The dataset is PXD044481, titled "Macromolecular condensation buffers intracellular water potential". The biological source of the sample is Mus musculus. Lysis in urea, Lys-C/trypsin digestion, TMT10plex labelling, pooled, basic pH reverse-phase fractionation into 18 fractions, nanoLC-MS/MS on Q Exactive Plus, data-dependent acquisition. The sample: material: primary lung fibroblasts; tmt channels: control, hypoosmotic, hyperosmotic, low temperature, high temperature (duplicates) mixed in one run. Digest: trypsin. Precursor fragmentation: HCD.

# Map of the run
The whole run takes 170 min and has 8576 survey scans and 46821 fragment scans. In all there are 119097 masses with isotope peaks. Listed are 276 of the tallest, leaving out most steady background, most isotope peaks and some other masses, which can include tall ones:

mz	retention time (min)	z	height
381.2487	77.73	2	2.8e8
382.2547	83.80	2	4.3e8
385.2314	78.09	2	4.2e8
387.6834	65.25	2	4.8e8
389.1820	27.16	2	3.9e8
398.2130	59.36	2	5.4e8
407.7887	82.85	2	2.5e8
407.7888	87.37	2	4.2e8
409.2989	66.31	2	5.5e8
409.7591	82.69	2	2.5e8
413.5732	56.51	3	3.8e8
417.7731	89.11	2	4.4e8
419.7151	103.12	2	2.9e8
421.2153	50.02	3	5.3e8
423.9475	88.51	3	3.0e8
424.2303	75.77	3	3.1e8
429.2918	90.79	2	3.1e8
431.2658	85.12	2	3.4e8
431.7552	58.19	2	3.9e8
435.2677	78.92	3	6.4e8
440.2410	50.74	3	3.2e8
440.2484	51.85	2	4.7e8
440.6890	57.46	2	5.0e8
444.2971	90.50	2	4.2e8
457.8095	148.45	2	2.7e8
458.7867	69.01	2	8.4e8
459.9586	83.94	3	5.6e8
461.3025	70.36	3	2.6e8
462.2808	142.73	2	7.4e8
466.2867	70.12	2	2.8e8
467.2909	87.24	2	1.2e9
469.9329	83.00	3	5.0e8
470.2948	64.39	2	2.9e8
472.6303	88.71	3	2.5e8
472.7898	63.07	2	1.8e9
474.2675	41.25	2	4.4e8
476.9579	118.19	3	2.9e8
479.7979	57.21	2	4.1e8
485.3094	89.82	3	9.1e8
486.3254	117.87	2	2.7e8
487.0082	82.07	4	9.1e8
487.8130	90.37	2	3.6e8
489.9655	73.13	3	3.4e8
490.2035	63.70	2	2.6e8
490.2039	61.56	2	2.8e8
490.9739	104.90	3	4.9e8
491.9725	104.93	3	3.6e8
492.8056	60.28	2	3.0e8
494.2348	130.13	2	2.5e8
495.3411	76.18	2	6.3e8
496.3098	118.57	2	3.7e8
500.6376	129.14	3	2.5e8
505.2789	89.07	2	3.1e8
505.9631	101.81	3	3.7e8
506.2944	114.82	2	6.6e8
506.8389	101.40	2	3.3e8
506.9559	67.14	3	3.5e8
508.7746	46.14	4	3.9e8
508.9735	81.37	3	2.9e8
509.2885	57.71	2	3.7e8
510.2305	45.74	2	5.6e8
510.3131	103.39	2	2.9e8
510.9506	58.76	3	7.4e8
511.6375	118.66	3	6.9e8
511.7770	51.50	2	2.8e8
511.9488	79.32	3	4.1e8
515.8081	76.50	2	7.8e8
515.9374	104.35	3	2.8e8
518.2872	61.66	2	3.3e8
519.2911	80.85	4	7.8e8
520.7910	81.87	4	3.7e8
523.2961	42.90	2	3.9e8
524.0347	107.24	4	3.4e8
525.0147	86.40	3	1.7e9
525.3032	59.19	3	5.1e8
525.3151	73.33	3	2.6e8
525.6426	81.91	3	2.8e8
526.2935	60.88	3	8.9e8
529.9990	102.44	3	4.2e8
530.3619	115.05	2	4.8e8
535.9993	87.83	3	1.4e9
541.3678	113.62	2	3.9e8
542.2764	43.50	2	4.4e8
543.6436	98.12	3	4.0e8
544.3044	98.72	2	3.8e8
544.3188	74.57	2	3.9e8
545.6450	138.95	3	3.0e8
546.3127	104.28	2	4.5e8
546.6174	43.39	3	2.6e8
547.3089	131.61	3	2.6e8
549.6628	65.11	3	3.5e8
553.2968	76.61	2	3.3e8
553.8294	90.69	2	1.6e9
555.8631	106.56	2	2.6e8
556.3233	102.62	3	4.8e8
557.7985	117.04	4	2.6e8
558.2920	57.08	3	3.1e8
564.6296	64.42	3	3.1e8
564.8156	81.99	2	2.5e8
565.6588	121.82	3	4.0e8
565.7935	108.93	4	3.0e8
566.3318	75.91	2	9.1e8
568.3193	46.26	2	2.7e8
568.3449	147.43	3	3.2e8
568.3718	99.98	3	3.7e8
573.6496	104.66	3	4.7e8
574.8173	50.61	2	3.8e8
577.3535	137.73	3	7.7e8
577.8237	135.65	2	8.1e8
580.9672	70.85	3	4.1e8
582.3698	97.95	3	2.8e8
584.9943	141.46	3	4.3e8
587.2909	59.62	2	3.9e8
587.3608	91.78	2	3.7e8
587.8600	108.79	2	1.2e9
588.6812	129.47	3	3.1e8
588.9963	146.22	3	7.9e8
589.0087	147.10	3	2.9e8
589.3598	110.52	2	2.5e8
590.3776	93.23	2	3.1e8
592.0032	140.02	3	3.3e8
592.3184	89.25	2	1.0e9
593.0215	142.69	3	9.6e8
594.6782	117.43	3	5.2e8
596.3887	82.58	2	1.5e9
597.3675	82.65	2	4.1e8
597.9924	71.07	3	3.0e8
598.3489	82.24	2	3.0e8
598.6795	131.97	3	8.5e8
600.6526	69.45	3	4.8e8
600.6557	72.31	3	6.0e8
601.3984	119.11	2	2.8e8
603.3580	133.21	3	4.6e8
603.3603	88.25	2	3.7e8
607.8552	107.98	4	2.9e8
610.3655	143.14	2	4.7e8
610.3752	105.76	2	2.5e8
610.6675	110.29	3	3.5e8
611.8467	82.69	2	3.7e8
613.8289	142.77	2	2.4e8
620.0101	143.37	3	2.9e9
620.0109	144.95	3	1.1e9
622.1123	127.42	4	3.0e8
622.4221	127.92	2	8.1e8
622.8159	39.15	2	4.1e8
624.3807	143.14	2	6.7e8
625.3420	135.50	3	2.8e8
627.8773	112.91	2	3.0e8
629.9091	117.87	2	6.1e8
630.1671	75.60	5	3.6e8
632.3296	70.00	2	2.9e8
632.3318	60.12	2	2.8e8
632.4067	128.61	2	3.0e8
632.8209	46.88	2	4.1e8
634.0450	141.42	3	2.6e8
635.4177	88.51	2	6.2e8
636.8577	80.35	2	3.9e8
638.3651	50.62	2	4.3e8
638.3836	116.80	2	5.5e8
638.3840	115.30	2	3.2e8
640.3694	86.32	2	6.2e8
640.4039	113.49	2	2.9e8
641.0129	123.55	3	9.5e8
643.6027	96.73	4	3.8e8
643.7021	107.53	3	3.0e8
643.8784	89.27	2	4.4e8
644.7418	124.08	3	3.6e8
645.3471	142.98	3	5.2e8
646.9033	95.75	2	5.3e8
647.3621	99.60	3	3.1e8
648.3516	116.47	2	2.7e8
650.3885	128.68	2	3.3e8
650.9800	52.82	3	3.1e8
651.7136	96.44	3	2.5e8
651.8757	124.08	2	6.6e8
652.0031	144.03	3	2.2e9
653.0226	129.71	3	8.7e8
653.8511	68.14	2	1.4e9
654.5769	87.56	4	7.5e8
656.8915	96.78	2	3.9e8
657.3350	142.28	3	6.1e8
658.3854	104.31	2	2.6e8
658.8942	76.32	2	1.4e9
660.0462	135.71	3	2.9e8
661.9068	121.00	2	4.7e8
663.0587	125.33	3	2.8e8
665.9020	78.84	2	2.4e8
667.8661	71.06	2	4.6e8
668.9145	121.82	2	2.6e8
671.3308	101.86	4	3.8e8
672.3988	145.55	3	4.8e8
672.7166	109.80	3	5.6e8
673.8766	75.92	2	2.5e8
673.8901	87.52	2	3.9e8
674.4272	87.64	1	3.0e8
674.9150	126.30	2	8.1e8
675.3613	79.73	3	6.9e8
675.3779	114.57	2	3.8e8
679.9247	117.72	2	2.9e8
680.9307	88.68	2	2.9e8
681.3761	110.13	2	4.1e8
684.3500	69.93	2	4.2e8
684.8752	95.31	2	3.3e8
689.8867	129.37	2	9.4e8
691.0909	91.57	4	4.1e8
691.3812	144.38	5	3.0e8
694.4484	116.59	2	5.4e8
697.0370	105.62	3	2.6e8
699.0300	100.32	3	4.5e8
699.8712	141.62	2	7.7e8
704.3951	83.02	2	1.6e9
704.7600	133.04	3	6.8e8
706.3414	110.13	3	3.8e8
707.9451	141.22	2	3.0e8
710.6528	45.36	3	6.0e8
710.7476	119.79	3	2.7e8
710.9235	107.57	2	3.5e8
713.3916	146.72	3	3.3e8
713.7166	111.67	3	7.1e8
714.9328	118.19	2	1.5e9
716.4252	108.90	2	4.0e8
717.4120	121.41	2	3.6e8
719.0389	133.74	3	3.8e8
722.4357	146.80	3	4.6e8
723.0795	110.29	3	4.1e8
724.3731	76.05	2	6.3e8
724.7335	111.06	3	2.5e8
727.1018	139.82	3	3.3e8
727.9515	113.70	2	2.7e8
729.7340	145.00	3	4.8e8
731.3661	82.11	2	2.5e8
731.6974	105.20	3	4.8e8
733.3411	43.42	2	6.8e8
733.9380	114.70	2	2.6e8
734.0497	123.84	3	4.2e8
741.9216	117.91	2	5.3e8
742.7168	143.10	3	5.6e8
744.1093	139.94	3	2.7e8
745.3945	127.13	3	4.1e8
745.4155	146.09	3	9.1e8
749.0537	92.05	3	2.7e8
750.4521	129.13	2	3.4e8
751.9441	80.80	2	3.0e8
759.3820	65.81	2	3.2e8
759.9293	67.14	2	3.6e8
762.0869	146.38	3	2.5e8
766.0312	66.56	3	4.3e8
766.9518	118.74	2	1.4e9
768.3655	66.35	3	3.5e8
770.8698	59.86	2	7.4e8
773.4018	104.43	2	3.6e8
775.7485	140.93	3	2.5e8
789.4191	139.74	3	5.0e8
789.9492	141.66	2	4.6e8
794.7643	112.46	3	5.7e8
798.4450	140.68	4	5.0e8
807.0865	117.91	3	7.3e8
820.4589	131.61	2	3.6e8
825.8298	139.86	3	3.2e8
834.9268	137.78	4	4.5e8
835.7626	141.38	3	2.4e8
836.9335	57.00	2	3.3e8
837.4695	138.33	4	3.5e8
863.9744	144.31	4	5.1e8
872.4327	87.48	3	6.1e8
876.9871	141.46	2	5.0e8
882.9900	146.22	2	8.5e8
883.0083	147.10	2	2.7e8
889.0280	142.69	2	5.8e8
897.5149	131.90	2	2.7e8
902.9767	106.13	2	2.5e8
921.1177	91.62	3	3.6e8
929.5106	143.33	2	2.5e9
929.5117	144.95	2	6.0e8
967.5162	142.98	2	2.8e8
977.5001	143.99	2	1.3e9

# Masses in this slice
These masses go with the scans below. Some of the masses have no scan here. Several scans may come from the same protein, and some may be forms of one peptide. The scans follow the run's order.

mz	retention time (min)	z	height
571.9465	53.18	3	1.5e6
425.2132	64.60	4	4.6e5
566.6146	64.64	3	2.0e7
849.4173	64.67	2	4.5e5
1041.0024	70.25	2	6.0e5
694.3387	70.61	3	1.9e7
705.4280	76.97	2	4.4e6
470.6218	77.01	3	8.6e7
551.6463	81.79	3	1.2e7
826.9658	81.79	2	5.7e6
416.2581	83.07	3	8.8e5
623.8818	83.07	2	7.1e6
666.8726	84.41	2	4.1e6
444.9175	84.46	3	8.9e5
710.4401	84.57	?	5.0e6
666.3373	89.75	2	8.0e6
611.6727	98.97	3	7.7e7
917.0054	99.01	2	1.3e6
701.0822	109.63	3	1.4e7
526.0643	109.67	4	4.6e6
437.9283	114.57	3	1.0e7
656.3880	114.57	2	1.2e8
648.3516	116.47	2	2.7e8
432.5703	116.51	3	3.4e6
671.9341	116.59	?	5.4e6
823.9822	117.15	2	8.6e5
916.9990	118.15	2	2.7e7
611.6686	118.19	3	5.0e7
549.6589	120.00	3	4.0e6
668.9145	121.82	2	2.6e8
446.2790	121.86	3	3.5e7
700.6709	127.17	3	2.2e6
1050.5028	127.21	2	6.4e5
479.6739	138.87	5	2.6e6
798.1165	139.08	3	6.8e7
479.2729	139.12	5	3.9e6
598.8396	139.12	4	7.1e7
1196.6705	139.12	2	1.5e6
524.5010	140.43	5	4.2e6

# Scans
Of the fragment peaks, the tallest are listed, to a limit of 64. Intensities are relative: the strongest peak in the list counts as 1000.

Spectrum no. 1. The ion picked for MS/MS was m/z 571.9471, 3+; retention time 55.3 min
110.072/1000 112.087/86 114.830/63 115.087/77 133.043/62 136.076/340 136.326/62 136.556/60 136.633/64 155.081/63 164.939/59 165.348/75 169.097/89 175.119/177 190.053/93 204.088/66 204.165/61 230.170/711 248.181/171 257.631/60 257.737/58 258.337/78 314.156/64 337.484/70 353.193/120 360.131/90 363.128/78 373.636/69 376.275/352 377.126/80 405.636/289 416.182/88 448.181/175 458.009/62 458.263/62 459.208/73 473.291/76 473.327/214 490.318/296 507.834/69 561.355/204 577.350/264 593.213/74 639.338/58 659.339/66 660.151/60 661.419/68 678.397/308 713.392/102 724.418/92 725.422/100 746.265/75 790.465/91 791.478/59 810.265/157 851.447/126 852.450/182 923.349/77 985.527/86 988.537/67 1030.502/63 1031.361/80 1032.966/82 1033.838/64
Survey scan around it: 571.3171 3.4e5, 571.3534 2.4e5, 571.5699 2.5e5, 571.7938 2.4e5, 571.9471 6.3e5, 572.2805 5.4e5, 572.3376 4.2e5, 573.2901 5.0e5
Peptide call: [Acetyl]-M[Oxidation]EHHC[Carbamidomethyl]GLITSNK[TMT6plex] (prob. 99%)
Fragment matches: 376.275 is y1; 490.318 is y2; 577.350 is y3; 678.397 is y4; 791.478 is y5; 190.053 is b1; 593.213 is b4; 377.126 is b5++; 810.265 is b6; 405.636 is b6++; 923.349 is b7; 473.291 is y2-NH3; 746.265 is b6-CH4SO; 110.072 is Imm-H; 133.043 is Imm-C(cam); 230.170 is cleaved tag

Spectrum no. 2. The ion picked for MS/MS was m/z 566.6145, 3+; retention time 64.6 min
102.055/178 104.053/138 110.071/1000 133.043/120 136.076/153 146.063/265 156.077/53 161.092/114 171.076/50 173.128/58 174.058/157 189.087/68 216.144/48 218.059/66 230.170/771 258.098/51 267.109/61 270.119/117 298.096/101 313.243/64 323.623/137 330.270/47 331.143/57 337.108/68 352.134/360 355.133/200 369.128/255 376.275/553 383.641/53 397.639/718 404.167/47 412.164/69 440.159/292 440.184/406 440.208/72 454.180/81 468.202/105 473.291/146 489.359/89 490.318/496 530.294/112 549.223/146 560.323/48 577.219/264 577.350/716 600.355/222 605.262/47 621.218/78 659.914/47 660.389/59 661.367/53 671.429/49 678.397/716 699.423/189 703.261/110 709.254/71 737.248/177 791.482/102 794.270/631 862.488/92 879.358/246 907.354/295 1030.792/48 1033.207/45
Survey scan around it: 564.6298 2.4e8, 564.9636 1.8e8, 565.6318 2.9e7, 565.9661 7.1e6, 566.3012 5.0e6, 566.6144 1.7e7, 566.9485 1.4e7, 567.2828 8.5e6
Against scan 1, this peptide measures about 16.00 Da lighter. The peaks in common include that scan's y1, y2, y3, y4 and y5. Shifted by that mass, divided by the ion's charge: that scan's b1 to 174.058, b4 to 577.219, b5++ to 369.128, b6 to 794.270, b6++ to 397.639.
Peptide call: [Acetyl]-MEHHC[Carbamidomethyl]GLITSNK[TMT6plex] (prob. 99%)
Fragment matches: 376.275 is y1; 490.318 is y2; 577.350 is y3; 678.397 is y4; 791.482 is y5; 174.058 is b1; 440.159 is b3; 577.219 is b4; 737.248 is b5; 369.128 is b5++; 794.270 is b6; 397.639 is b6++; 907.354 is b7; 454.180 is b7++; 473.291 is y2-NH3; 560.323 is y3-NH3; 660.389 is y4-H2O; 661.367 is y4-NH3; 146.063 is a1; 412.164 is a3; 549.223 is a4; 709.254 is a5; 879.358 is a7; 161.092 is int TS-CO; 171.076 is int TS-H2O; 189.087 is int TS; 218.059 is int C[Carbamidomethyl]G; 267.109 is int EH; 298.096 is int HC[Carbamidomethyl]; 331.143 is int C[Carbamidomethyl]GL; 404.167 is int EHH; 468.202 is int HC[Carbamidomethyl]GL; 102.055 is Imm-E; 104.053 is Imm-M; 110.071 is Imm-H; 133.043 is Imm-C(cam); 230.170 is cleaved tag

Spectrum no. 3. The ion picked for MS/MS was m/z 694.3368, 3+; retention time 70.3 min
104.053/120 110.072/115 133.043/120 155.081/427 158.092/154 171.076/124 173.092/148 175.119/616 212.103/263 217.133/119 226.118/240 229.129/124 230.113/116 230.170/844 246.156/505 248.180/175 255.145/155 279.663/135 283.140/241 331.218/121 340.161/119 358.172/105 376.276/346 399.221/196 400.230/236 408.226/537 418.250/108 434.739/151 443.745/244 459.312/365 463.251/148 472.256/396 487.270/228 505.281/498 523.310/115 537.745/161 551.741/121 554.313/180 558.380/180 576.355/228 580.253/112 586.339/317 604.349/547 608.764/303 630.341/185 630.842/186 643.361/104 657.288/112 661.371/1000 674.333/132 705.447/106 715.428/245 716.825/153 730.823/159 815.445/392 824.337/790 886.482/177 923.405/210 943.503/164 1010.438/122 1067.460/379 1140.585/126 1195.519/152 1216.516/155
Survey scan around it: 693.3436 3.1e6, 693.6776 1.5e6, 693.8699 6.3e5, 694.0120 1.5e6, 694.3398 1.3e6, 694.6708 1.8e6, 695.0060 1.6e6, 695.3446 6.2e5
Peptide call: [TMT6plex]-TSSVGPGAGAGSVMGC[Carbamidomethyl]TEAR (prob. 99%)
Fragment matches: 175.119 is y1; 246.156 is y2; 824.337 is y7; 923.405 is y8; 1010.438 is y9; 1067.460 is y10; 1195.519 is y12; 331.218 is b1; 418.250 is b2; 505.281 is b3; 604.349 is b4; 661.371 is b5; 815.445 is b7; 886.482 is b8; 943.503 is b9; 158.092 is y1-NH3; 229.129 is y2-NH3; 358.172 is y3-NH3; 230.113 is y4-NH3++; 487.270 is b3-H2O; 586.339 is b4-H2O; 643.361 is b5-H2O; 1140.585 is b12-H2O; 576.355 is a4; 155.081 is int GP; 212.103 is int GPG; 226.118 is int PGA; 283.140 is int GPGA; 104.053 is Imm-M; 133.043 is Imm-C(cam); 230.170 is cleaved tag

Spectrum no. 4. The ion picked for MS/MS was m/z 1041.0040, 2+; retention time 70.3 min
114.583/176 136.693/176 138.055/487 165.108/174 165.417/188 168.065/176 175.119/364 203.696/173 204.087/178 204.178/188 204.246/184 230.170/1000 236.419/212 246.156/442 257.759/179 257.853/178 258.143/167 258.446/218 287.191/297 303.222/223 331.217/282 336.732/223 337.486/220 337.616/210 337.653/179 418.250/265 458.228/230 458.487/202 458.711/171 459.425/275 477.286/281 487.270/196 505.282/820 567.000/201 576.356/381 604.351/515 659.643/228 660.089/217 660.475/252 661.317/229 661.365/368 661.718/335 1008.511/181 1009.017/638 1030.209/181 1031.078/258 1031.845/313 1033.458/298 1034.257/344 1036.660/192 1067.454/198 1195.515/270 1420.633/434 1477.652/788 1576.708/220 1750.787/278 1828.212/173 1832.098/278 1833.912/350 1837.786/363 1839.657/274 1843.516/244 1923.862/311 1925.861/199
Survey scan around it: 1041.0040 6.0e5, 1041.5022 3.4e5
The same neutral mass as scan 3, at another charge and at about the same time. Recurring here: scan 3's b2, b3, b4, b5, y1, y2, y10 and y12.
Peptide call: [TMT6plex]-TSSVGPGAGAGSVMGC[Carbamidomethyl]TEAR (prob. 90%)
Fragment matches: 175.119 is y1; 246.156 is y2; 1067.454 is y10; 1195.515 is y12; 1420.633 is y15; 1477.652 is y16; 1576.708 is y17; 1750.787 is y19; 331.217 is b1; 418.250 is b2; 505.282 is b3; 604.351 is b4; 661.365 is b5; 487.270 is b3-H2O; 303.222 is a1; 477.286 is a3; 576.356 is a4; 230.170 is cleaved tag

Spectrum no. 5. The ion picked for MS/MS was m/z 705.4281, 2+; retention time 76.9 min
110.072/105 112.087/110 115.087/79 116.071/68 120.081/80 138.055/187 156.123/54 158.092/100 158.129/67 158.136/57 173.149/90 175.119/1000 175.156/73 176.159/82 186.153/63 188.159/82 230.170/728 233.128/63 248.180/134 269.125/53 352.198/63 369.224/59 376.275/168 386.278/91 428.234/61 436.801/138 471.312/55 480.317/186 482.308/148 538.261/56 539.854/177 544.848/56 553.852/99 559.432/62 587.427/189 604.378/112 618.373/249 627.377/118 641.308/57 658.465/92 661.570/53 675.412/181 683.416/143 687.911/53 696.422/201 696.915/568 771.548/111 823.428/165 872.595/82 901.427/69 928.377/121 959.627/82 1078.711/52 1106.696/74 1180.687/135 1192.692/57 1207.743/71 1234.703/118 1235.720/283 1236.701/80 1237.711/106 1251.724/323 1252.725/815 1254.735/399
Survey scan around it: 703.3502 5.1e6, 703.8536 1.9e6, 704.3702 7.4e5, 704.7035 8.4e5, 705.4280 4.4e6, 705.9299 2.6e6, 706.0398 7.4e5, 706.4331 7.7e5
Peptide call: [TMT6plex]-K[TMT6plex]ALTSFER (prob. 99%)
Fragment matches: 175.119 is y1; 538.261 is y4; 823.428 is y7; 587.427 is b1; 658.465 is b2; 771.548 is b3; 872.595 is b4; 436.801 is b4++; 959.627 is b5; 480.317 is b5++; 1106.696 is b6; 553.852 is b6++; 618.373 is b7++; 158.092 is y1-NH3; 471.312 is b5-H2O++; 544.848 is b6-H2O++; 559.432 is a1; 696.422 is precursor-H2O++; 696.915 is precursor-NH3++; 112.087 is Imm-R-NH3; 120.081 is Imm-F; 230.170 is cleaved tag

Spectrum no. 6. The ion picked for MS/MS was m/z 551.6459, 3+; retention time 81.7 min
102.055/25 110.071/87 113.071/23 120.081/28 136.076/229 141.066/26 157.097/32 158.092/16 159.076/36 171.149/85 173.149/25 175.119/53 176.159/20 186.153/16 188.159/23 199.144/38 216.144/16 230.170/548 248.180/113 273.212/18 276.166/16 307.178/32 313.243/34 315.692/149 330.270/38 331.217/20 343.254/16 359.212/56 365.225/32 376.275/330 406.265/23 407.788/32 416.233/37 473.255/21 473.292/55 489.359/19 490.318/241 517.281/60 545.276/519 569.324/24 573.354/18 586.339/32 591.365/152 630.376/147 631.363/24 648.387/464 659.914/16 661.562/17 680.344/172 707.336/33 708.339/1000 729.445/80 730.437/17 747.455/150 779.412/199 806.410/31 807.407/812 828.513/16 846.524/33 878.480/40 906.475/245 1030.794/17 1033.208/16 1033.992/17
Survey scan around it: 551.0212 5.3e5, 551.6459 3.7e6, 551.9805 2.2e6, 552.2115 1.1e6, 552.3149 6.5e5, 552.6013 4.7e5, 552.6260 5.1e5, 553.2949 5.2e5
Peptide call: [TMT6plex]-EGEYVVVGTNK[TMT6plex] (prob. 99%)
Fragment matches: 376.275 is y1; 490.318 is y2; 591.365 is y3; 648.387 is y4; 747.455 is y5; 846.524 is y6; 359.212 is b1; 416.233 is b2; 545.276 is b3; 708.339 is b4; 807.407 is b5; 906.475 is b6; 573.354 is y3-H2O; 630.376 is y4-H2O; 631.363 is y4-NH3; 315.692 is y4-H2O++; 729.445 is y5-H2O; 365.225 is y5-H2O++; 828.513 is y6-H2O; 331.217 is a1; 517.281 is a3; 680.344 is a4; 779.412 is a5; 878.480 is a6; 141.066 is int GT-H2O; 157.097 is int VG; 159.076 is int GT; 171.149 is int VV-CO; 199.144 is int VV; 102.055 is Imm-E; 136.076 is Imm-Y; 230.170 is cleaved tag

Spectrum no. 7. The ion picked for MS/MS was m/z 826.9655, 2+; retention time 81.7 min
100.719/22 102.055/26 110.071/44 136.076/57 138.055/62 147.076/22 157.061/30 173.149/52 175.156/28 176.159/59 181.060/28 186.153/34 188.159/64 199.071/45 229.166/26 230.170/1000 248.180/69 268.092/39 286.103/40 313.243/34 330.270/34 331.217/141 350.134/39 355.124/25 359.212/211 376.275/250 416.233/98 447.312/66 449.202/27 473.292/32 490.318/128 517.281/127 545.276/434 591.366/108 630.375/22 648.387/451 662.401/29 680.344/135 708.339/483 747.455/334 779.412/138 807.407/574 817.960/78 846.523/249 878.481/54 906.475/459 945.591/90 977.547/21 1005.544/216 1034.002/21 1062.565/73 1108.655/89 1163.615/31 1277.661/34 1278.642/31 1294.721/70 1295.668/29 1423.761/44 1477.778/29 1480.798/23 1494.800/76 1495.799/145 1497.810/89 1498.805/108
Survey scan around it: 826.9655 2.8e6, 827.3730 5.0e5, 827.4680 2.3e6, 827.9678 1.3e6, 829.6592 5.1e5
The same neutral mass as scan 6, at another charge and at about the same time. Recurring here: scan 6's b5, b6, y1, y2, y3, y4, y5 and y6.
Peptide call: [TMT6plex]-EGEYVVVGTNK[TMT6plex] (prob. 99%)
Fragment matches: 376.275 is y1; 490.318 is y2; 591.366 is y3; 648.387 is y4; 747.455 is y5; 846.523 is y6; 945.591 is y7; 1108.655 is y8; 1294.721 is y10; 359.212 is b1; 416.233 is b2; 545.276 is b3; 708.339 is b4; 807.407 is b5; 906.475 is b6; 1005.544 is b7; 1062.565 is b8; 1163.615 is b9; 1277.661 is b10; 630.375 is y4-H2O; 331.217 is a1; 517.281 is a3; 680.344 is a4; 779.412 is a5; 878.481 is a6; 977.547 is a7; 817.960 is precursor-H2O++; 350.134 is int GEY; 449.202 is int GEYV; 102.055 is Imm-E; 136.076 is Imm-Y; 230.170 is cleaved tag

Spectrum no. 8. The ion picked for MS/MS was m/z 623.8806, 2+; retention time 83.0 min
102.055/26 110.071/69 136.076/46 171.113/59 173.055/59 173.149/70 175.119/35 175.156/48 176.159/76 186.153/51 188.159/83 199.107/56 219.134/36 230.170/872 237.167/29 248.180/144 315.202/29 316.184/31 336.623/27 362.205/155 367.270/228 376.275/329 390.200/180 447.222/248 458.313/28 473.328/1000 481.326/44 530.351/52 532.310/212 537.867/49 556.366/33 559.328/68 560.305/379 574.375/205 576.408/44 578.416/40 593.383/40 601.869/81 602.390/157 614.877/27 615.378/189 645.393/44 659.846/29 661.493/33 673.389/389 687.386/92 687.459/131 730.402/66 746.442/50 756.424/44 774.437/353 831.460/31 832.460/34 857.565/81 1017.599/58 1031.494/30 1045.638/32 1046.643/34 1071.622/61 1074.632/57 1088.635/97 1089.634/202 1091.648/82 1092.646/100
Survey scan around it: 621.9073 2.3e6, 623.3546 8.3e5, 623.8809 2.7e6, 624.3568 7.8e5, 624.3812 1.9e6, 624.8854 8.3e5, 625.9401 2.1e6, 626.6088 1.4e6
Peptide call: [TMT6plex]-C[Carbamidomethyl]GILTPK[TMT6plex] (prob. 99%)
Fragment matches: 376.275 is y1; 473.328 is y2; 574.375 is y3; 687.459 is y4; 857.565 is y6; 390.200 is b1; 447.222 is b2; 560.305 is b3; 673.389 is b4; 774.437 is b5; 556.366 is y3-H2O; 756.424 is b5-H2O; 362.205 is a1; 532.310 is a3; 645.393 is a4; 746.442 is a5; 614.877 is precursor-H2O++; 171.113 is int GI; 199.107 is int TP; 230.170 is cleaved tag

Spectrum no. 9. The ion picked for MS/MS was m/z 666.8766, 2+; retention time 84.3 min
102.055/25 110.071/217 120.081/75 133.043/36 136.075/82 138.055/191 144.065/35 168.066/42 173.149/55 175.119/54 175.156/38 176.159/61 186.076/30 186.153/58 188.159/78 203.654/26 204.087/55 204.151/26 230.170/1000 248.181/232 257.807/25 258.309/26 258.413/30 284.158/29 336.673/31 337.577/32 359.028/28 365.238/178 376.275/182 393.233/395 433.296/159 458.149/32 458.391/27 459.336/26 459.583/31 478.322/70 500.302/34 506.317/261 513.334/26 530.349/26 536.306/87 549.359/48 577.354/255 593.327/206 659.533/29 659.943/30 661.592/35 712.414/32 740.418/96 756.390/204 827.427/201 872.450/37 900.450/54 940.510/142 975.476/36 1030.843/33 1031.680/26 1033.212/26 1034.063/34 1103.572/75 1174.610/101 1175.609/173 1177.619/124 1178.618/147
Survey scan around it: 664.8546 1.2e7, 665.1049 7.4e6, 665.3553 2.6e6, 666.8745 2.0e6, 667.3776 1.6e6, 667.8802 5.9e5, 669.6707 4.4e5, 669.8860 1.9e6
Peptide call: [TMT6plex]-YLAYC[Carbamidomethyl]GK[TMT6plex] (prob. 90%)
Fragment matches: 376.275 is y1; 433.296 is y2; 593.327 is y3; 756.390 is y4; 827.427 is y5; 940.510 is y6; 393.233 is b1; 506.317 is b2; 577.354 is b3; 740.418 is b4; 900.450 is b5; 365.238 is a1; 478.322 is a2; 549.359 is a3; 872.450 is a5; 133.043 is Imm-C(cam); 136.075 is Imm-Y; 230.170 is cleaved tag

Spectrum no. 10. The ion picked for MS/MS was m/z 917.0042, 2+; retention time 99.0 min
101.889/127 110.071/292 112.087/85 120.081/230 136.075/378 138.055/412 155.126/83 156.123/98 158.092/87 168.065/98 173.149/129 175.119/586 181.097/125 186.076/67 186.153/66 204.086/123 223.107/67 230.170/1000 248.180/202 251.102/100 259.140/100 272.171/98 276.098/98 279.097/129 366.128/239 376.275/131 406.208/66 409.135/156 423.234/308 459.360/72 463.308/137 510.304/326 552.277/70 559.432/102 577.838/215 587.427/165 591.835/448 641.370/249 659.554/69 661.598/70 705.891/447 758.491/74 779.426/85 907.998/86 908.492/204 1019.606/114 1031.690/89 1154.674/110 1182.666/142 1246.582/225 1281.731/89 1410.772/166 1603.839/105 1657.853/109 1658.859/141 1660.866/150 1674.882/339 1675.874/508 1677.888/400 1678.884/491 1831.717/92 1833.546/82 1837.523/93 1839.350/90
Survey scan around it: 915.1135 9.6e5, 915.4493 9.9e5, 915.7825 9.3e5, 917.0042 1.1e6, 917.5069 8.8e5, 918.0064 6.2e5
Peptide call: [TMT6plex]-K[TMT6plex]GNFNYVEFTR (prob. 99%)
Fragment matches: 175.119 is y1; 423.234 is y3; 552.277 is y4; 1246.582 is y10; 587.427 is b1; 758.491 is b3; 1019.606 is b5; 510.304 is b5++; 1182.666 is b6; 591.835 is b6++; 1281.731 is b7; 641.370 is b7++; 1410.772 is b8; 705.891 is b8++; 779.426 is b9++; 158.092 is y1-NH3; 259.140 is y2-NH3; 406.208 is y3-NH3; 559.432 is a1; 1154.674 is a6; 907.998 is precursor-H2O++; 908.492 is precursor-NH3++; 112.087 is Imm-R-NH3; 120.081 is Imm-F; 136.075 is Imm-Y; 230.170 is cleaved tag

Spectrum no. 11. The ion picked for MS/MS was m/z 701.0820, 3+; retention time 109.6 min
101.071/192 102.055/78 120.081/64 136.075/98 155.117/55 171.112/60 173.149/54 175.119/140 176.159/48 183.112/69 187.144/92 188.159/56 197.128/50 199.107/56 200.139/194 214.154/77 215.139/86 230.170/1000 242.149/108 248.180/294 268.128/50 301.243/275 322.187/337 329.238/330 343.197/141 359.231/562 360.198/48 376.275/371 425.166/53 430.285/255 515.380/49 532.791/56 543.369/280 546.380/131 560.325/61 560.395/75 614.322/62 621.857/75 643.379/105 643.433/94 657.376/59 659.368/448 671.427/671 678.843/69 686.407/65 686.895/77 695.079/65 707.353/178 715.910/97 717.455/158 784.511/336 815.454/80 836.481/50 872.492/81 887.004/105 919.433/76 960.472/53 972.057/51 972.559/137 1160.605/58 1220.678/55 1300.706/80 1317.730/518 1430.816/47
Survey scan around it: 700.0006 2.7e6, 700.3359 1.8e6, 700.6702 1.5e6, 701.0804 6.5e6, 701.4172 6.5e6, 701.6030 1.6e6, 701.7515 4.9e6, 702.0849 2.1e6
Peptide call: [TMT6plex]-VTLQIPTSSLDANRK[TMT6plex] (prob. 99%)
Fragment matches: 376.275 is y1; 717.455 is y4; 359.231 is y4++; 1220.678 is y9; 1317.730 is y10; 659.368 is y10++; 1430.816 is y11; 715.910 is y11++; 836.481 is y13++; 887.004 is y14++; 329.238 is b1; 430.285 is b2; 543.369 is b3; 671.427 is b4; 784.511 is b5; 815.454 is y5-NH3; 1300.706 is y10-NH3; 301.243 is a1; 515.380 is a3; 643.433 is a4; 695.079 is precursor-H2O+++; 171.112 is int PT-CO; 187.144 is int TL-CO; 197.128 is int TL-H2O; 199.107 is int PT; 214.154 is int LQ-CO; 215.139 is int TL; 242.149 is int LQ; 343.197 is int TLQ; 101.071 is Imm-Q; 230.170 is cleaved tag

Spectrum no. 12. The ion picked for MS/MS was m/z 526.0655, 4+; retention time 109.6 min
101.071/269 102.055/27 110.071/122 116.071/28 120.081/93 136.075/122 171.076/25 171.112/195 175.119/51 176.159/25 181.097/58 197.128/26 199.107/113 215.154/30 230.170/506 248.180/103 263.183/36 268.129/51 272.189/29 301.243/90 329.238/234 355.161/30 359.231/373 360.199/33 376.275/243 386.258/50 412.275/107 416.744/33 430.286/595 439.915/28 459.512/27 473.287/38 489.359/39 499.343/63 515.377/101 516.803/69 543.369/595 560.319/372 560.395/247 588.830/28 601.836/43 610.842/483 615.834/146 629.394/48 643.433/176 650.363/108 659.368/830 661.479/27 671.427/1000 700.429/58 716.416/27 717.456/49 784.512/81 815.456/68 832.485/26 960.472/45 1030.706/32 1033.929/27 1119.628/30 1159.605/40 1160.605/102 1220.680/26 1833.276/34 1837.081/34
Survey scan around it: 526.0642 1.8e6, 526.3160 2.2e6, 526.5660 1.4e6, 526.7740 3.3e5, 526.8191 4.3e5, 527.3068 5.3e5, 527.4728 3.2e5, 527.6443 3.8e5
The same neutral mass as scan 11, in a different charge state and at about the same time. Recurring here: scan 11's b3, b4, b5, y1, y4, y4++, y9 and y10++.
Peptide call: [TMT6plex]-VTLQIPTSSLDANRK[TMT6plex] (prob. 99%)
Fragment matches: 376.275 is y1; 717.456 is y4; 359.231 is y4++; 832.485 is y5; 416.744 is y5++; 473.287 is y6++; 516.803 is y7++; 1119.628 is y8; 560.319 is y8++; 1220.680 is y9; 610.842 is y9++; 659.368 is y10++; 439.915 is y10+++; 329.238 is b1; 430.286 is b2; 543.369 is b3; 671.427 is b4; 784.512 is b5; 629.394 is y3-NH3; 700.429 is y4-NH3; 815.456 is y5-NH3; 601.836 is y9-H2O++; 650.363 is y10-H2O++; 412.275 is b2-H2O; 301.243 is a1; 515.377 is a3; 643.433 is a4; 171.112 is int PT-CO; 181.097 is int PT-H2O; 199.107 is int PT; 101.071 is Imm-Q; 230.170 is cleaved tag

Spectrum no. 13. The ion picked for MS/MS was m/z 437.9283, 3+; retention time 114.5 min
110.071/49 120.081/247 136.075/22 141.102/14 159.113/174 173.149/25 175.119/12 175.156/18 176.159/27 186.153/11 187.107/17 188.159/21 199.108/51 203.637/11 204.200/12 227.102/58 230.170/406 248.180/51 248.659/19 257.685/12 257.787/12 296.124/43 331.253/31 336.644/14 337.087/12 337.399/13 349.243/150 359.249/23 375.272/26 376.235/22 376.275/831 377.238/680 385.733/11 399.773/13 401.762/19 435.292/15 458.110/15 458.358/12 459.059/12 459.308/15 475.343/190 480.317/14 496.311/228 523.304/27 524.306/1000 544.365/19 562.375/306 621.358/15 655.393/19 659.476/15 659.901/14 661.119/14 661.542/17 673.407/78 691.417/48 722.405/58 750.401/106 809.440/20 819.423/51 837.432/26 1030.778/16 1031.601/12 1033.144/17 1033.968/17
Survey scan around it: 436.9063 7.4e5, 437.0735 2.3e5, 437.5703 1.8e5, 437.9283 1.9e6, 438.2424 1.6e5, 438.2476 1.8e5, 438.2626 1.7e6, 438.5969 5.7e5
Peptide call: [TMT6plex]-FFPESVK[TMT6plex] (prob. 99%)
Fragment matches: 376.275 is y1; 475.343 is y2; 562.375 is y3; 691.417 is y4; 377.238 is b1; 524.306 is b2; 621.358 is b3; 750.401 is b4; 837.432 is b5; 359.249 is y1-NH3; 544.365 is y3-H2O; 673.407 is y4-H2O; 385.733 is y5-H2O++; 819.423 is b5-H2O; 349.243 is a1; 496.311 is a2; 722.405 is a4; 809.440 is a5; 159.113 is int SV-CO; 187.107 is int SV; 199.108 is int PE-CO; 227.102 is int PE; 120.081 is Imm-F; 230.170 is cleaved tag

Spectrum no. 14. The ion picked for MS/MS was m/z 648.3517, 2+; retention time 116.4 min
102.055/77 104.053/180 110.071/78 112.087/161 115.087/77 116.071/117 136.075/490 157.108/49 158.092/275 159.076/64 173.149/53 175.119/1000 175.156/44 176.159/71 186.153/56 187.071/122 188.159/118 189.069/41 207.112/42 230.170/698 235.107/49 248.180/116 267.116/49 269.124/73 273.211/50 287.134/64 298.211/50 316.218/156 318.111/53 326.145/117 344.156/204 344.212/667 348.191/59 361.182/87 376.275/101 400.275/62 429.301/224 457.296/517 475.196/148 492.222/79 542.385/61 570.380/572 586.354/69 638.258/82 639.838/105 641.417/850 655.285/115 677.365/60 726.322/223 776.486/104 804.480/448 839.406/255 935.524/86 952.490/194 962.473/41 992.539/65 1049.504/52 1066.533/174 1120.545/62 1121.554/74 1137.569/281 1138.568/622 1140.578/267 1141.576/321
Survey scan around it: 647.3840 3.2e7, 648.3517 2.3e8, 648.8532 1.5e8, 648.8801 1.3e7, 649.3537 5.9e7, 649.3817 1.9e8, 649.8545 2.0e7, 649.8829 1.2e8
Peptide call: [TMT6plex]-NLLAYMGER (prob. 99%)
Fragment matches: 175.119 is y1; 361.182 is y3; 492.222 is y4; 655.285 is y5; 726.322 is y6; 839.406 is y7; 952.490 is y8; 344.212 is b1; 457.296 is b2; 570.380 is b3; 641.417 is b4; 804.480 is b5; 935.524 is b6; 992.539 is b7; 157.108 is y1-H2O; 158.092 is y1-NH3; 287.134 is y2-NH3; 344.156 is y3-NH3; 475.196 is y4-NH3; 638.258 is y5-NH3; 316.218 is a1; 429.301 is a2; 542.385 is a3; 776.486 is a5; 639.838 is precursor-NH3++; 159.076 is int GE-CO; 187.071 is int GE; 189.069 is int MG; 207.112 is int AY-CO; 235.107 is int AY; 298.211 is int LLA; 318.111 is int MGE; 348.191 is int LAY; 102.055 is Imm-E; 104.053 is Imm-M; 112.087 is Imm-R-NH3; 136.075 is Imm-Y; 230.170 is cleaved tag

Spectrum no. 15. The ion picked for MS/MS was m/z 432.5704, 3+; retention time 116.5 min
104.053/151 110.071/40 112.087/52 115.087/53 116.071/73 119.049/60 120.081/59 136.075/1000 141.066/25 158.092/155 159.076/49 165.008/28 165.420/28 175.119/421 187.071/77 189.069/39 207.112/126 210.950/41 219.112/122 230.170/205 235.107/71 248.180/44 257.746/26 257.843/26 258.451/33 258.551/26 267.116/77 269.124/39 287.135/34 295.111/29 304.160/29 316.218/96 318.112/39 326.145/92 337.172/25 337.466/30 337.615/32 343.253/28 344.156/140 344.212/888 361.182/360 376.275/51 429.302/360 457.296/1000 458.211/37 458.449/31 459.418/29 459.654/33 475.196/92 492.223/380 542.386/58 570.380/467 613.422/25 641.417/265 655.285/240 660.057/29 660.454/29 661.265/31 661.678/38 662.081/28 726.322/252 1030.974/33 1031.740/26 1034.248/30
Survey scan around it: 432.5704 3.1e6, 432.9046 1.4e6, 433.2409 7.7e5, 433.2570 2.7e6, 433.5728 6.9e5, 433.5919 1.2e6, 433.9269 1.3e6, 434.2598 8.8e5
The same neutral mass as scan 14, at another charge and at about the same time. Recurring here: that scan's b2, b3, b4, y1, y3, y4, y5 and y6.
Peptide call: [TMT6plex]-NLLAYMGER (prob. 99%)
Fragment matches: 175.119 is y1; 304.160 is y2; 361.182 is y3; 492.223 is y4; 655.285 is y5; 726.322 is y6; 344.212 is b1; 457.296 is b2; 570.380 is b3; 641.417 is b4; 158.092 is y1-NH3; 287.135 is y2-NH3; 344.156 is y3-NH3; 475.196 is y4-NH3; 316.218 is a1; 429.302 is a2; 542.386 is a3; 613.422 is a4; 159.076 is int GE-CO; 187.071 is int GE; 189.069 is int MG; 207.112 is int AY-CO; 235.107 is int AY; 267.116 is int YM-CO; 295.111 is int YM; 318.112 is int MGE; 104.053 is Imm-M; 112.087 is Imm-R-NH3; 136.075 is Imm-Y; 230.170 is cleaved tag

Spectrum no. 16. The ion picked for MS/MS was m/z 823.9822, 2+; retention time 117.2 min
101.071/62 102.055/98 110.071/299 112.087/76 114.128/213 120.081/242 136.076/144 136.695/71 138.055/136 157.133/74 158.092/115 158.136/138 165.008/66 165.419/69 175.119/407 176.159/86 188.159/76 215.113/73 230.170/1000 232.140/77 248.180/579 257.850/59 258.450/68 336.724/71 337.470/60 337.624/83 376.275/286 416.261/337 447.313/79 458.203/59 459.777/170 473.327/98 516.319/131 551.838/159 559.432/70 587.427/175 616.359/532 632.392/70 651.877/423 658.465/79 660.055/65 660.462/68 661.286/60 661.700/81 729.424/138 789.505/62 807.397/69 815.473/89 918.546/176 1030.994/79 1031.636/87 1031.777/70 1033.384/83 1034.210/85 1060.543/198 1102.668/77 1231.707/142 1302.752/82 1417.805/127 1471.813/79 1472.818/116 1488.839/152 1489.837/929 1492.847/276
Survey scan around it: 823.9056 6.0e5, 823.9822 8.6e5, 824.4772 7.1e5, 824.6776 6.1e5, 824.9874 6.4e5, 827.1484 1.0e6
Peptide call: [TMT6plex]-K[TMT6plex]AMEIAEALGR (prob. 99%)
Fragment matches: 175.119 is y1; 232.140 is y2; 416.261 is y4; 729.424 is y7; 1060.543 is y10; 587.427 is b1; 658.465 is b2; 789.505 is b3; 918.546 is b4; 1031.636 is b5; 516.319 is b5++; 1102.668 is b6; 551.838 is b6++; 1231.707 is b7; 616.359 is b7++; 1302.752 is b8; 651.877 is b8++; 158.092 is y1-NH3; 215.113 is y2-NH3; 559.432 is a1; 815.473 is precursor-NH3++; 102.055 is Imm-E; 112.087 is Imm-R-NH3; 230.170 is cleaved tag

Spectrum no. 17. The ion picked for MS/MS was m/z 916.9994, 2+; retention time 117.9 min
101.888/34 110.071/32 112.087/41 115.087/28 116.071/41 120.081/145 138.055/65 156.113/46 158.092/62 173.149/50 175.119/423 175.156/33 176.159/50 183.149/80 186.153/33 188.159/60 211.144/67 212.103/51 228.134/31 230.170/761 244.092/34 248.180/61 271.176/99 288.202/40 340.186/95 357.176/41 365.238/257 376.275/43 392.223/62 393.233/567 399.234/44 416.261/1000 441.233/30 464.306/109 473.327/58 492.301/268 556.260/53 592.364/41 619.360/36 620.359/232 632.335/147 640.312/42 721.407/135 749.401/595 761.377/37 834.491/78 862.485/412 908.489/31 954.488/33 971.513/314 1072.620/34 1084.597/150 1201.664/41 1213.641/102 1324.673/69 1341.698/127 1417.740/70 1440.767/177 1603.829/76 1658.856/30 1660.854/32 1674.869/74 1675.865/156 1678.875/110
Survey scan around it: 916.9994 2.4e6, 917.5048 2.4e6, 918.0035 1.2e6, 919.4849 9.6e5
Peptide call: [TMT6plex]-YVQELPLETDGALR (prob. 99%)
Fragment matches: 175.119 is y1; 288.202 is y2; 416.261 is y4; 632.335 is y6; 761.377 is y7; 971.513 is y9; 1084.597 is y10; 1213.641 is y11; 1341.698 is y12; 1440.767 is y13; 393.233 is b1; 492.301 is b2; 620.359 is b3; 749.401 is b4; 862.485 is b5; 1072.620 is b7; 1201.664 is b8; 1417.740 is b10; 158.092 is y1-NH3; 271.176 is y2-NH3; 399.234 is y4-NH3; 954.488 is y9-NH3; 1324.673 is y12-NH3; 365.238 is a1; 464.306 is a2; 592.364 is a3; 721.407 is a4; 834.491 is a5; 908.489 is precursor-NH3++; 183.149 is int LP-CO; 211.144 is int LP; 228.134 is int VQ; 244.092 is int DGA; 340.186 is int ELP; 357.176 is int VQE; 441.233 is int PLET; 556.260 is int PLETD; 112.087 is Imm-R-NH3; 230.170 is cleaved tag

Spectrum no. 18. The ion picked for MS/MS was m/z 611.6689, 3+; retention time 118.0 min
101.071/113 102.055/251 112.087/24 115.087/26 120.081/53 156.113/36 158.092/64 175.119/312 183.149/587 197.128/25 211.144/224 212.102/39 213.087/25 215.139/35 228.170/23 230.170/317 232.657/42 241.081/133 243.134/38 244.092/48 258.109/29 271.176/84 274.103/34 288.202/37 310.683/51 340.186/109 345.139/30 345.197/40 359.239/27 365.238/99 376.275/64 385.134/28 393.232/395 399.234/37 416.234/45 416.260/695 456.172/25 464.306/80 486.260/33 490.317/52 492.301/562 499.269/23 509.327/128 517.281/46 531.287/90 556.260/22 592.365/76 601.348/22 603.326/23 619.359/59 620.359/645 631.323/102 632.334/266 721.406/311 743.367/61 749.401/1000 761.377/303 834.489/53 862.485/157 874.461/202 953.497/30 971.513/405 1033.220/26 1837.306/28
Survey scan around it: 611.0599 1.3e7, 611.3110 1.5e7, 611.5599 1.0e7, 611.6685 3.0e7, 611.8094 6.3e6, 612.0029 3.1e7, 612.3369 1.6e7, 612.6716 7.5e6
Same neutral mass as scan 17, in a different charge state and at about the same time. Shared peaks include scan 17's b4, b5, y1, y2, y4, y6, y7 and y9.
Peptide call: [TMT6plex]-YVQELPLETDGALR (prob. 99%)
Fragment matches: 175.119 is y1; 288.202 is y2; 359.239 is y3; 416.260 is y4; 531.287 is y5; 632.334 is y6; 761.377 is y7; 874.461 is y8; 971.513 is y9; 486.260 is y9++; 393.232 is b1; 492.301 is b2; 620.359 is b3; 749.401 is b4; 862.485 is b5; 158.092 is y1-NH3; 271.176 is y2-NH3; 399.234 is y4-NH3; 743.367 is y7-H2O; 953.497 is y9-H2O; 365.238 is a1; 464.306 is a2; 592.365 is a3; 721.406 is a4; 834.489 is a5; 183.149 is int LP-CO; 211.144 is int LP; 215.139 is int EL-CO; 243.134 is int EL; 244.092 is int DGA; 258.109 is int QE; 274.103 is int TDG; 340.186 is int ELP; 345.139 is int TDGA; 556.260 is int PLETD; 101.071 is Imm-Q; 102.055 is Imm-E; 112.087 is Imm-R-NH3; 230.170 is cleaved tag

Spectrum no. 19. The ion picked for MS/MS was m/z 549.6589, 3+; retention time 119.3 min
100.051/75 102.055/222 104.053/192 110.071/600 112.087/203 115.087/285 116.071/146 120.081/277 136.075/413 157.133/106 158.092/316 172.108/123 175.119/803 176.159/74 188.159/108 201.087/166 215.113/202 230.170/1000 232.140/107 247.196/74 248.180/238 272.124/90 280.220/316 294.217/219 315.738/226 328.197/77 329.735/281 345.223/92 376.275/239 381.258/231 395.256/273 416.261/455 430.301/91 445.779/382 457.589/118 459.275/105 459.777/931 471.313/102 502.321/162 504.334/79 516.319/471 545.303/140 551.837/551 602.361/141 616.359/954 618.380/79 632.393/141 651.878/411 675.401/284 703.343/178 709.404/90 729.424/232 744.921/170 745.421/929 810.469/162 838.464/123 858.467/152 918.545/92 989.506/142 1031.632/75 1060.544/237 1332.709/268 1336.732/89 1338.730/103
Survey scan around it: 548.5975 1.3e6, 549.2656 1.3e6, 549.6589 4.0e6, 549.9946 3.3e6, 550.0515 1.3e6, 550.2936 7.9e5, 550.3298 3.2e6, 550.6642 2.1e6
Same neutral mass as scan 16, in a different charge state, but 2 min later. The peaks in common include that scan's b6++, b7++, b8++, y1, y2, y4, y7 and y10.
Peptide call: [TMT6plex]-K[TMT6plex]AMEIAEALGR (prob. 99%)
Fragment matches: 175.119 is y1; 232.140 is y2; 345.223 is y3; 416.261 is y4; 545.303 is y5; 729.424 is y7; 858.467 is y8; 989.506 is y9; 1060.544 is y10; 294.217 is b1++; 329.735 is b2++; 395.256 is b3++; 918.545 is b4; 459.777 is b4++; 1031.632 is b5; 516.319 is b5++; 551.837 is b6++; 616.359 is b7++; 651.878 is b8++; 158.092 is y1-NH3; 215.113 is y2-NH3; 328.197 is y3-NH3; 201.087 is int AE; 272.124 is int AEA; 102.055 is Imm-E; 104.053 is Imm-M; 112.087 is Imm-R-NH3; 230.170 is cleaved tag

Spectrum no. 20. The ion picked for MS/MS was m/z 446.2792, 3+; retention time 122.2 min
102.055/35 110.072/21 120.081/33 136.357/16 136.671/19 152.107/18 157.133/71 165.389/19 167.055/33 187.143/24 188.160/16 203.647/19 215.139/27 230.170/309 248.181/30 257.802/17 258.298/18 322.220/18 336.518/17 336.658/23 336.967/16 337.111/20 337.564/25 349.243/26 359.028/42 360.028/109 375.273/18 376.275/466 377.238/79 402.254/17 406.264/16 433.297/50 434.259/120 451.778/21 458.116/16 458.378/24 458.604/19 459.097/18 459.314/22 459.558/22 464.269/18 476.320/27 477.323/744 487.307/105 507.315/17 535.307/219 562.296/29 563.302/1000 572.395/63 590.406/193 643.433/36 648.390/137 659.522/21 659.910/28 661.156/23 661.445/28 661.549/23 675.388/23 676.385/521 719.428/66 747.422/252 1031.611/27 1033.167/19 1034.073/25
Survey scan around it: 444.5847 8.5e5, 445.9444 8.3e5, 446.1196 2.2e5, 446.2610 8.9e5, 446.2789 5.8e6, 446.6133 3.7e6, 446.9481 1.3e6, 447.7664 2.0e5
Peptide call: [TMT6plex]-FGELALTK[TMT6plex] (prob. 99%)
Fragment matches: 376.275 is y1; 477.323 is y2; 590.406 is y3; 661.445 is y4; 377.238 is b1; 434.259 is b2; 563.302 is b3; 676.385 is b4; 747.422 is b5; 459.314 is y2-H2O; 572.395 is y3-H2O; 643.433 is y4-H2O; 322.220 is y4-H2O++; 349.243 is a1; 406.264 is a2; 535.307 is a3; 648.390 is a4; 719.428 is a5; 187.143 is int LT-CO; 215.139 is int LT; 102.055 is Imm-E; 120.081 is Imm-F; 230.170 is cleaved tag

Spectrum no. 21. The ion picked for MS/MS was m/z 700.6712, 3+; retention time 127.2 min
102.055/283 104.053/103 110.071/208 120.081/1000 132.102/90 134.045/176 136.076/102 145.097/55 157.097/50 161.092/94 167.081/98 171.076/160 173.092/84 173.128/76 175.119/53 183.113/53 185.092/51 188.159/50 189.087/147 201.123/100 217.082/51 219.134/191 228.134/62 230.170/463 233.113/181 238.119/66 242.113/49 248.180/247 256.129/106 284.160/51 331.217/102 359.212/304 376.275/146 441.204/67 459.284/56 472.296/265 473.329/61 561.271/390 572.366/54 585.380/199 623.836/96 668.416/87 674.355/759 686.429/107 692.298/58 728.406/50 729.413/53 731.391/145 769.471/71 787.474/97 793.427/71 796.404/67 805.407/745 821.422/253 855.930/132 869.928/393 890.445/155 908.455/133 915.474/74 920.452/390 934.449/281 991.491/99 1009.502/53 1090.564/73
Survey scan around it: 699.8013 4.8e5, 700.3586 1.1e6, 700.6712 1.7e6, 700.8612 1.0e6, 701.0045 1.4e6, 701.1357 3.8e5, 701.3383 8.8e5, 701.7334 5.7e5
Peptide call: [TMT6plex]-ELLTTMGDRFTDEEVD (prob. 99%)
Fragment matches: 134.045 is y1; 233.113 is y2; 359.212 is b1; 472.296 is b2; 585.380 is b3; 686.429 is b4; 787.474 is b5; 1090.564 is b8; 623.836 is b9++; 805.407 is b12++; 869.928 is b13++; 934.449 is b14++; 668.416 is b4-H2O; 769.471 is b5-H2O; 796.404 is b12-H2O++; 331.217 is a1; 189.087 is int TD-CO; 217.082 is int TD; 102.055 is Imm-E; 104.053 is Imm-M; 120.081 is Imm-F; 230.170 is cleaved tag

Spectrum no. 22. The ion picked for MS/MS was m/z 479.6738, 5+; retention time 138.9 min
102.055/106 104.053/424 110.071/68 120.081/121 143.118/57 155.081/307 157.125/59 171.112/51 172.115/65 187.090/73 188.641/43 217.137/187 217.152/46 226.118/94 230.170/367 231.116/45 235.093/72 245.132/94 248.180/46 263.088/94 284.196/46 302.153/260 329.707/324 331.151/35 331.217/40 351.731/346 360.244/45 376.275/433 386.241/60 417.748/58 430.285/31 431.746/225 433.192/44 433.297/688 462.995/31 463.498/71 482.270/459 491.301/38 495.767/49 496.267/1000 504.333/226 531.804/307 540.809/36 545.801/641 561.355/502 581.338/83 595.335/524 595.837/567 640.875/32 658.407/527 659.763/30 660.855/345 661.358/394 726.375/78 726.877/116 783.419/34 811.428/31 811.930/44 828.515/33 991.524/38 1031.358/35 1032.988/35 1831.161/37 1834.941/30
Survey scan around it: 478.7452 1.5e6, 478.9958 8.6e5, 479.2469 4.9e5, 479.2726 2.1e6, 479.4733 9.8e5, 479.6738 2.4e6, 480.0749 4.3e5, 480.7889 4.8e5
Peptide call: [TMT6plex]-K[TMT6plex]DC[Carbamidomethyl]EVVMMIGLPGAGK[TMT6plex] at M+2 (prob. 99%)
Fragment matches: 376.275 is y1; 188.641 is y1++; 433.297 is y2; 217.152 is y2++; 504.333 is y3; 561.355 is y4; 658.407 is y5; 329.707 is y5++; 828.515 is y7; 351.731 is b2++; 431.746 is b3++; 991.524 is b4; 496.267 is b4++; 545.801 is b5++; 595.335 is b6++; 660.855 is b7++; 726.375 is b8++; 811.428 is b10++; 143.118 is int IG-CO; 155.081 is int PG; 171.112 is int IG; 217.137 is int MI-CO; 226.118 is int PGA; 231.116 is int VM; 235.093 is int MM-CO; 245.132 is int MI; 263.088 is int MM; 284.196 is int IGL; 302.153 is int MIG; 433.192 is int MMIG; 102.055 is Imm-E; 104.053 is Imm-M; 230.170 is cleaved tag; 595.837 is b6++ 13C; 661.358 is b7++ 13C; 726.877 is b8++ 13C; 811.930 is b10++ 13C

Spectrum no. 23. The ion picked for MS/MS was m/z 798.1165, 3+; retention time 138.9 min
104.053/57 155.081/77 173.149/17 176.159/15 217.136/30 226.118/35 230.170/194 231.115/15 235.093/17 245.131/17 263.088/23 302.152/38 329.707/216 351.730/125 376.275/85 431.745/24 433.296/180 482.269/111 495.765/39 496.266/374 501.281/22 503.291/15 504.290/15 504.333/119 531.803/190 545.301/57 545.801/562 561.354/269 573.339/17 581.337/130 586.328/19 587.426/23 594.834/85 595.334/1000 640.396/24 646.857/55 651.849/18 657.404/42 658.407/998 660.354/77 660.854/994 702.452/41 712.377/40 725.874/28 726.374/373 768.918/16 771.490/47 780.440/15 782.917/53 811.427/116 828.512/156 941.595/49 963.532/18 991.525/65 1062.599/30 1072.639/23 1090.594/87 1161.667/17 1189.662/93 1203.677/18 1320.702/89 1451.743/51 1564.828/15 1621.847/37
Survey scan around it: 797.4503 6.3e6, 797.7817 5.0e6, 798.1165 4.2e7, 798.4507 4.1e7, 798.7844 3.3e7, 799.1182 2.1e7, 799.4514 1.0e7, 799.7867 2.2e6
Peptide call: [TMT6plex]-K[TMT6plex]DC[Carbamidomethyl]EVVMMIGLPGAGK[TMT6plex] (prob. 99%)
Fragment matches: 376.275 is y1; 433.296 is y2; 504.333 is y3; 561.354 is y4; 658.407 is y5; 329.707 is y5++; 771.490 is y6; 828.512 is y7; 941.595 is y8; 1072.639 is y9; 1203.677 is y10; 587.426 is b1; 702.452 is b2; 351.730 is b2++; 431.745 is b3++; 991.525 is b4; 496.266 is b4++; 1090.594 is b5; 545.801 is b5++; 1189.662 is b6; 595.334 is b6++; 1320.702 is b7; 660.854 is b7++; 1451.743 is b8; 726.374 is b8++; 1564.828 is b9; 782.917 is b9++; 1621.847 is b10; 811.427 is b10++; 586.328 is b6-H2O++; 651.849 is b7-H2O++; 963.532 is a4; 1062.599 is a5; 1161.667 is a6; 155.081 is int PG; 217.136 is int MI-CO; 226.118 is int PGA; 231.115 is int VM; 235.093 is int MM-CO; 245.131 is int MI; 263.088 is int MM; 302.152 is int MIG; 104.053 is Imm-M; 230.170 is cleaved tag

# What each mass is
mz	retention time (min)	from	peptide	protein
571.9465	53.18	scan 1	[Acetyl]-M[Oxidation]EHHC[Carbamidomethyl]GLITSNK[TMT6plex]	Vwa5a
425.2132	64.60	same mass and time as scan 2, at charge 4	[Acetyl]-MEHHC[Carbamidomethyl]GLITSNK[TMT6plex]	Vwa5a
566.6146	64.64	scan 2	[Acetyl]-MEHHC[Carbamidomethyl]GLITSNK[TMT6plex]	Vwa5a
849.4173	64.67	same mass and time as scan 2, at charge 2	[Acetyl]-MEHHC[Carbamidomethyl]GLITSNK[TMT6plex]	Vwa5a
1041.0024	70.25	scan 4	[TMT6plex]-TSSVGPGAGAGSVMGC[Carbamidomethyl]TEAR	Gas1
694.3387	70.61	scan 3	[TMT6plex]-TSSVGPGAGAGSVMGC[Carbamidomethyl]TEAR	Gas1
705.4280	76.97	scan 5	[TMT6plex]-K[TMT6plex]ALTSFER	Hadha
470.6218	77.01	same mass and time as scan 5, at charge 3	[TMT6plex]-K[TMT6plex]ALTSFER	Hadha
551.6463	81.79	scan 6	[TMT6plex]-EGEYVVVGTNK[TMT6plex]	Kif13b
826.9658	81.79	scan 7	[TMT6plex]-EGEYVVVGTNK[TMT6plex]	Kif13b
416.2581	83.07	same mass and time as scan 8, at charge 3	[TMT6plex]-C[Carbamidomethyl]GILTPK[TMT6plex]	Atp2b4
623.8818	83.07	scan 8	[TMT6plex]-C[Carbamidomethyl]GILTPK[TMT6plex]	Atp2b4
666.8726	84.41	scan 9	[TMT6plex]-YLAYC[Carbamidomethyl]GK[TMT6plex]	Gas1
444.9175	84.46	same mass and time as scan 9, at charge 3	[TMT6plex]-YLAYC[Carbamidomethyl]GK[TMT6plex]	Gas1
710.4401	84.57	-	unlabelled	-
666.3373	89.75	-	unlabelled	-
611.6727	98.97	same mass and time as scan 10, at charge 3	[TMT6plex]-K[TMT6plex]GNFNYVEFTR	Myl9
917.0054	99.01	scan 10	[TMT6plex]-K[TMT6plex]GNFNYVEFTR	Myl9
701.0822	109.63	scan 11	[TMT6plex]-VTLQIPTSSLDANRK[TMT6plex]	Kif13b
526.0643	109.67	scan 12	[TMT6plex]-VTLQIPTSSLDANRK[TMT6plex]	Kif13b
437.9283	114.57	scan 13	[TMT6plex]-FFPESVK[TMT6plex]	Vwa5a
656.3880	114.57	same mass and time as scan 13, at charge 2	[TMT6plex]-FFPESVK[TMT6plex]	Vwa5a
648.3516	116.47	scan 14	[TMT6plex]-NLLAYMGER	Ugt1a7
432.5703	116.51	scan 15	[TMT6plex]-NLLAYMGER	Ugt1a7
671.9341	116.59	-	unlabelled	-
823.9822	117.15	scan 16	[TMT6plex]-K[TMT6plex]AMEIAEALGR	Ugt1a7 (or a close relative)
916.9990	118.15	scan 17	[TMT6plex]-YVQELPLETDGALR	Vwa5a
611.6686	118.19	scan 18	[TMT6plex]-YVQELPLETDGALR	Vwa5a
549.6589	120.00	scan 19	[TMT6plex]-K[TMT6plex]AMEIAEALGR	Ugt1a7 (or a close relative)
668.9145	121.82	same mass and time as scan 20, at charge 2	[TMT6plex]-FGELALTK[TMT6plex]	Hadha
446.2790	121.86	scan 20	[TMT6plex]-FGELALTK[TMT6plex]	Hadha
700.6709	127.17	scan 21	[TMT6plex]-ELLTTMGDRFTDEEVD	Myl9 (or a close relative)
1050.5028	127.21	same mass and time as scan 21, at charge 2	[TMT6plex]-ELLTTMGDRFTDEEVD	Myl9 (or a close relative)
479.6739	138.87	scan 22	[TMT6plex]-K[TMT6plex]DC[Carbamidomethyl]EVVMMIGLPGAGK[TMT6plex] at M+2	Hnrnpu
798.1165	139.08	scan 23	[TMT6plex]-K[TMT6plex]DC[Carbamidomethyl]EVVMMIGLPGAGK[TMT6plex]	Hnrnpu
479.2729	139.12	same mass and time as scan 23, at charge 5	[TMT6plex]-K[TMT6plex]DC[Carbamidomethyl]EVVMMIGLPGAGK[TMT6plex]	Hnrnpu
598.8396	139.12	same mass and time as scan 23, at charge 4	[TMT6plex]-K[TMT6plex]DC[Carbamidomethyl]EVVMMIGLPGAGK[TMT6plex]	Hnrnpu
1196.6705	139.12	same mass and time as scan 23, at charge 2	[TMT6plex]-K[TMT6plex]DC[Carbamidomethyl]EVVMMIGLPGAGK[TMT6plex]	Hnrnpu
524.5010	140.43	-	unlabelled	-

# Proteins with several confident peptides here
- Scans 1, 2, 13, 17 and 18: 3 peptides of von Willebrand factor A domain-containing protein 5A (Vwa5a, Q99KC8). These scans cover residues 1-12, 129-142 and 338-344 of its 793 residues.
- Scans 3, 4 and 9: 2 peptides of Growth arrest-specific protein 1 (Gas1, Q01721). These scans cover residues 147-166 and 182-188 of its 343 residues.
- Scans 5 and 20: 2 peptides of Trifunctional enzyme subunit alpha, mitochondrial (Hadha, Q8BMS1). These scans cover residues 327-334 and 415-422 of its 763 residues.
- Scans 6, 7, 11 and 12: 2 peptides of Kinesin family member 13B (Kif13b, A0A286YCV9). These scans cover residues 715-729 and 1723-1733 of its 1847 residues.
- Scans 10 and 21: 2 peptides of Myosin regulatory light polypeptide 9 (Myl9, Q9CQ19). These scans cover residues 125-140 and 151-161 of its 172 residues. 1 of the peptides could also come from a close relative.
- Scans 14, 15, 16 and 19: 2 peptides of UDP-glucuronosyltransferase 1A7 (Ugt1a7, Q6ZQM8). These scans cover residues 210-218 and 316-326 of its 531 residues. 1 of the peptides could also come from a close relative.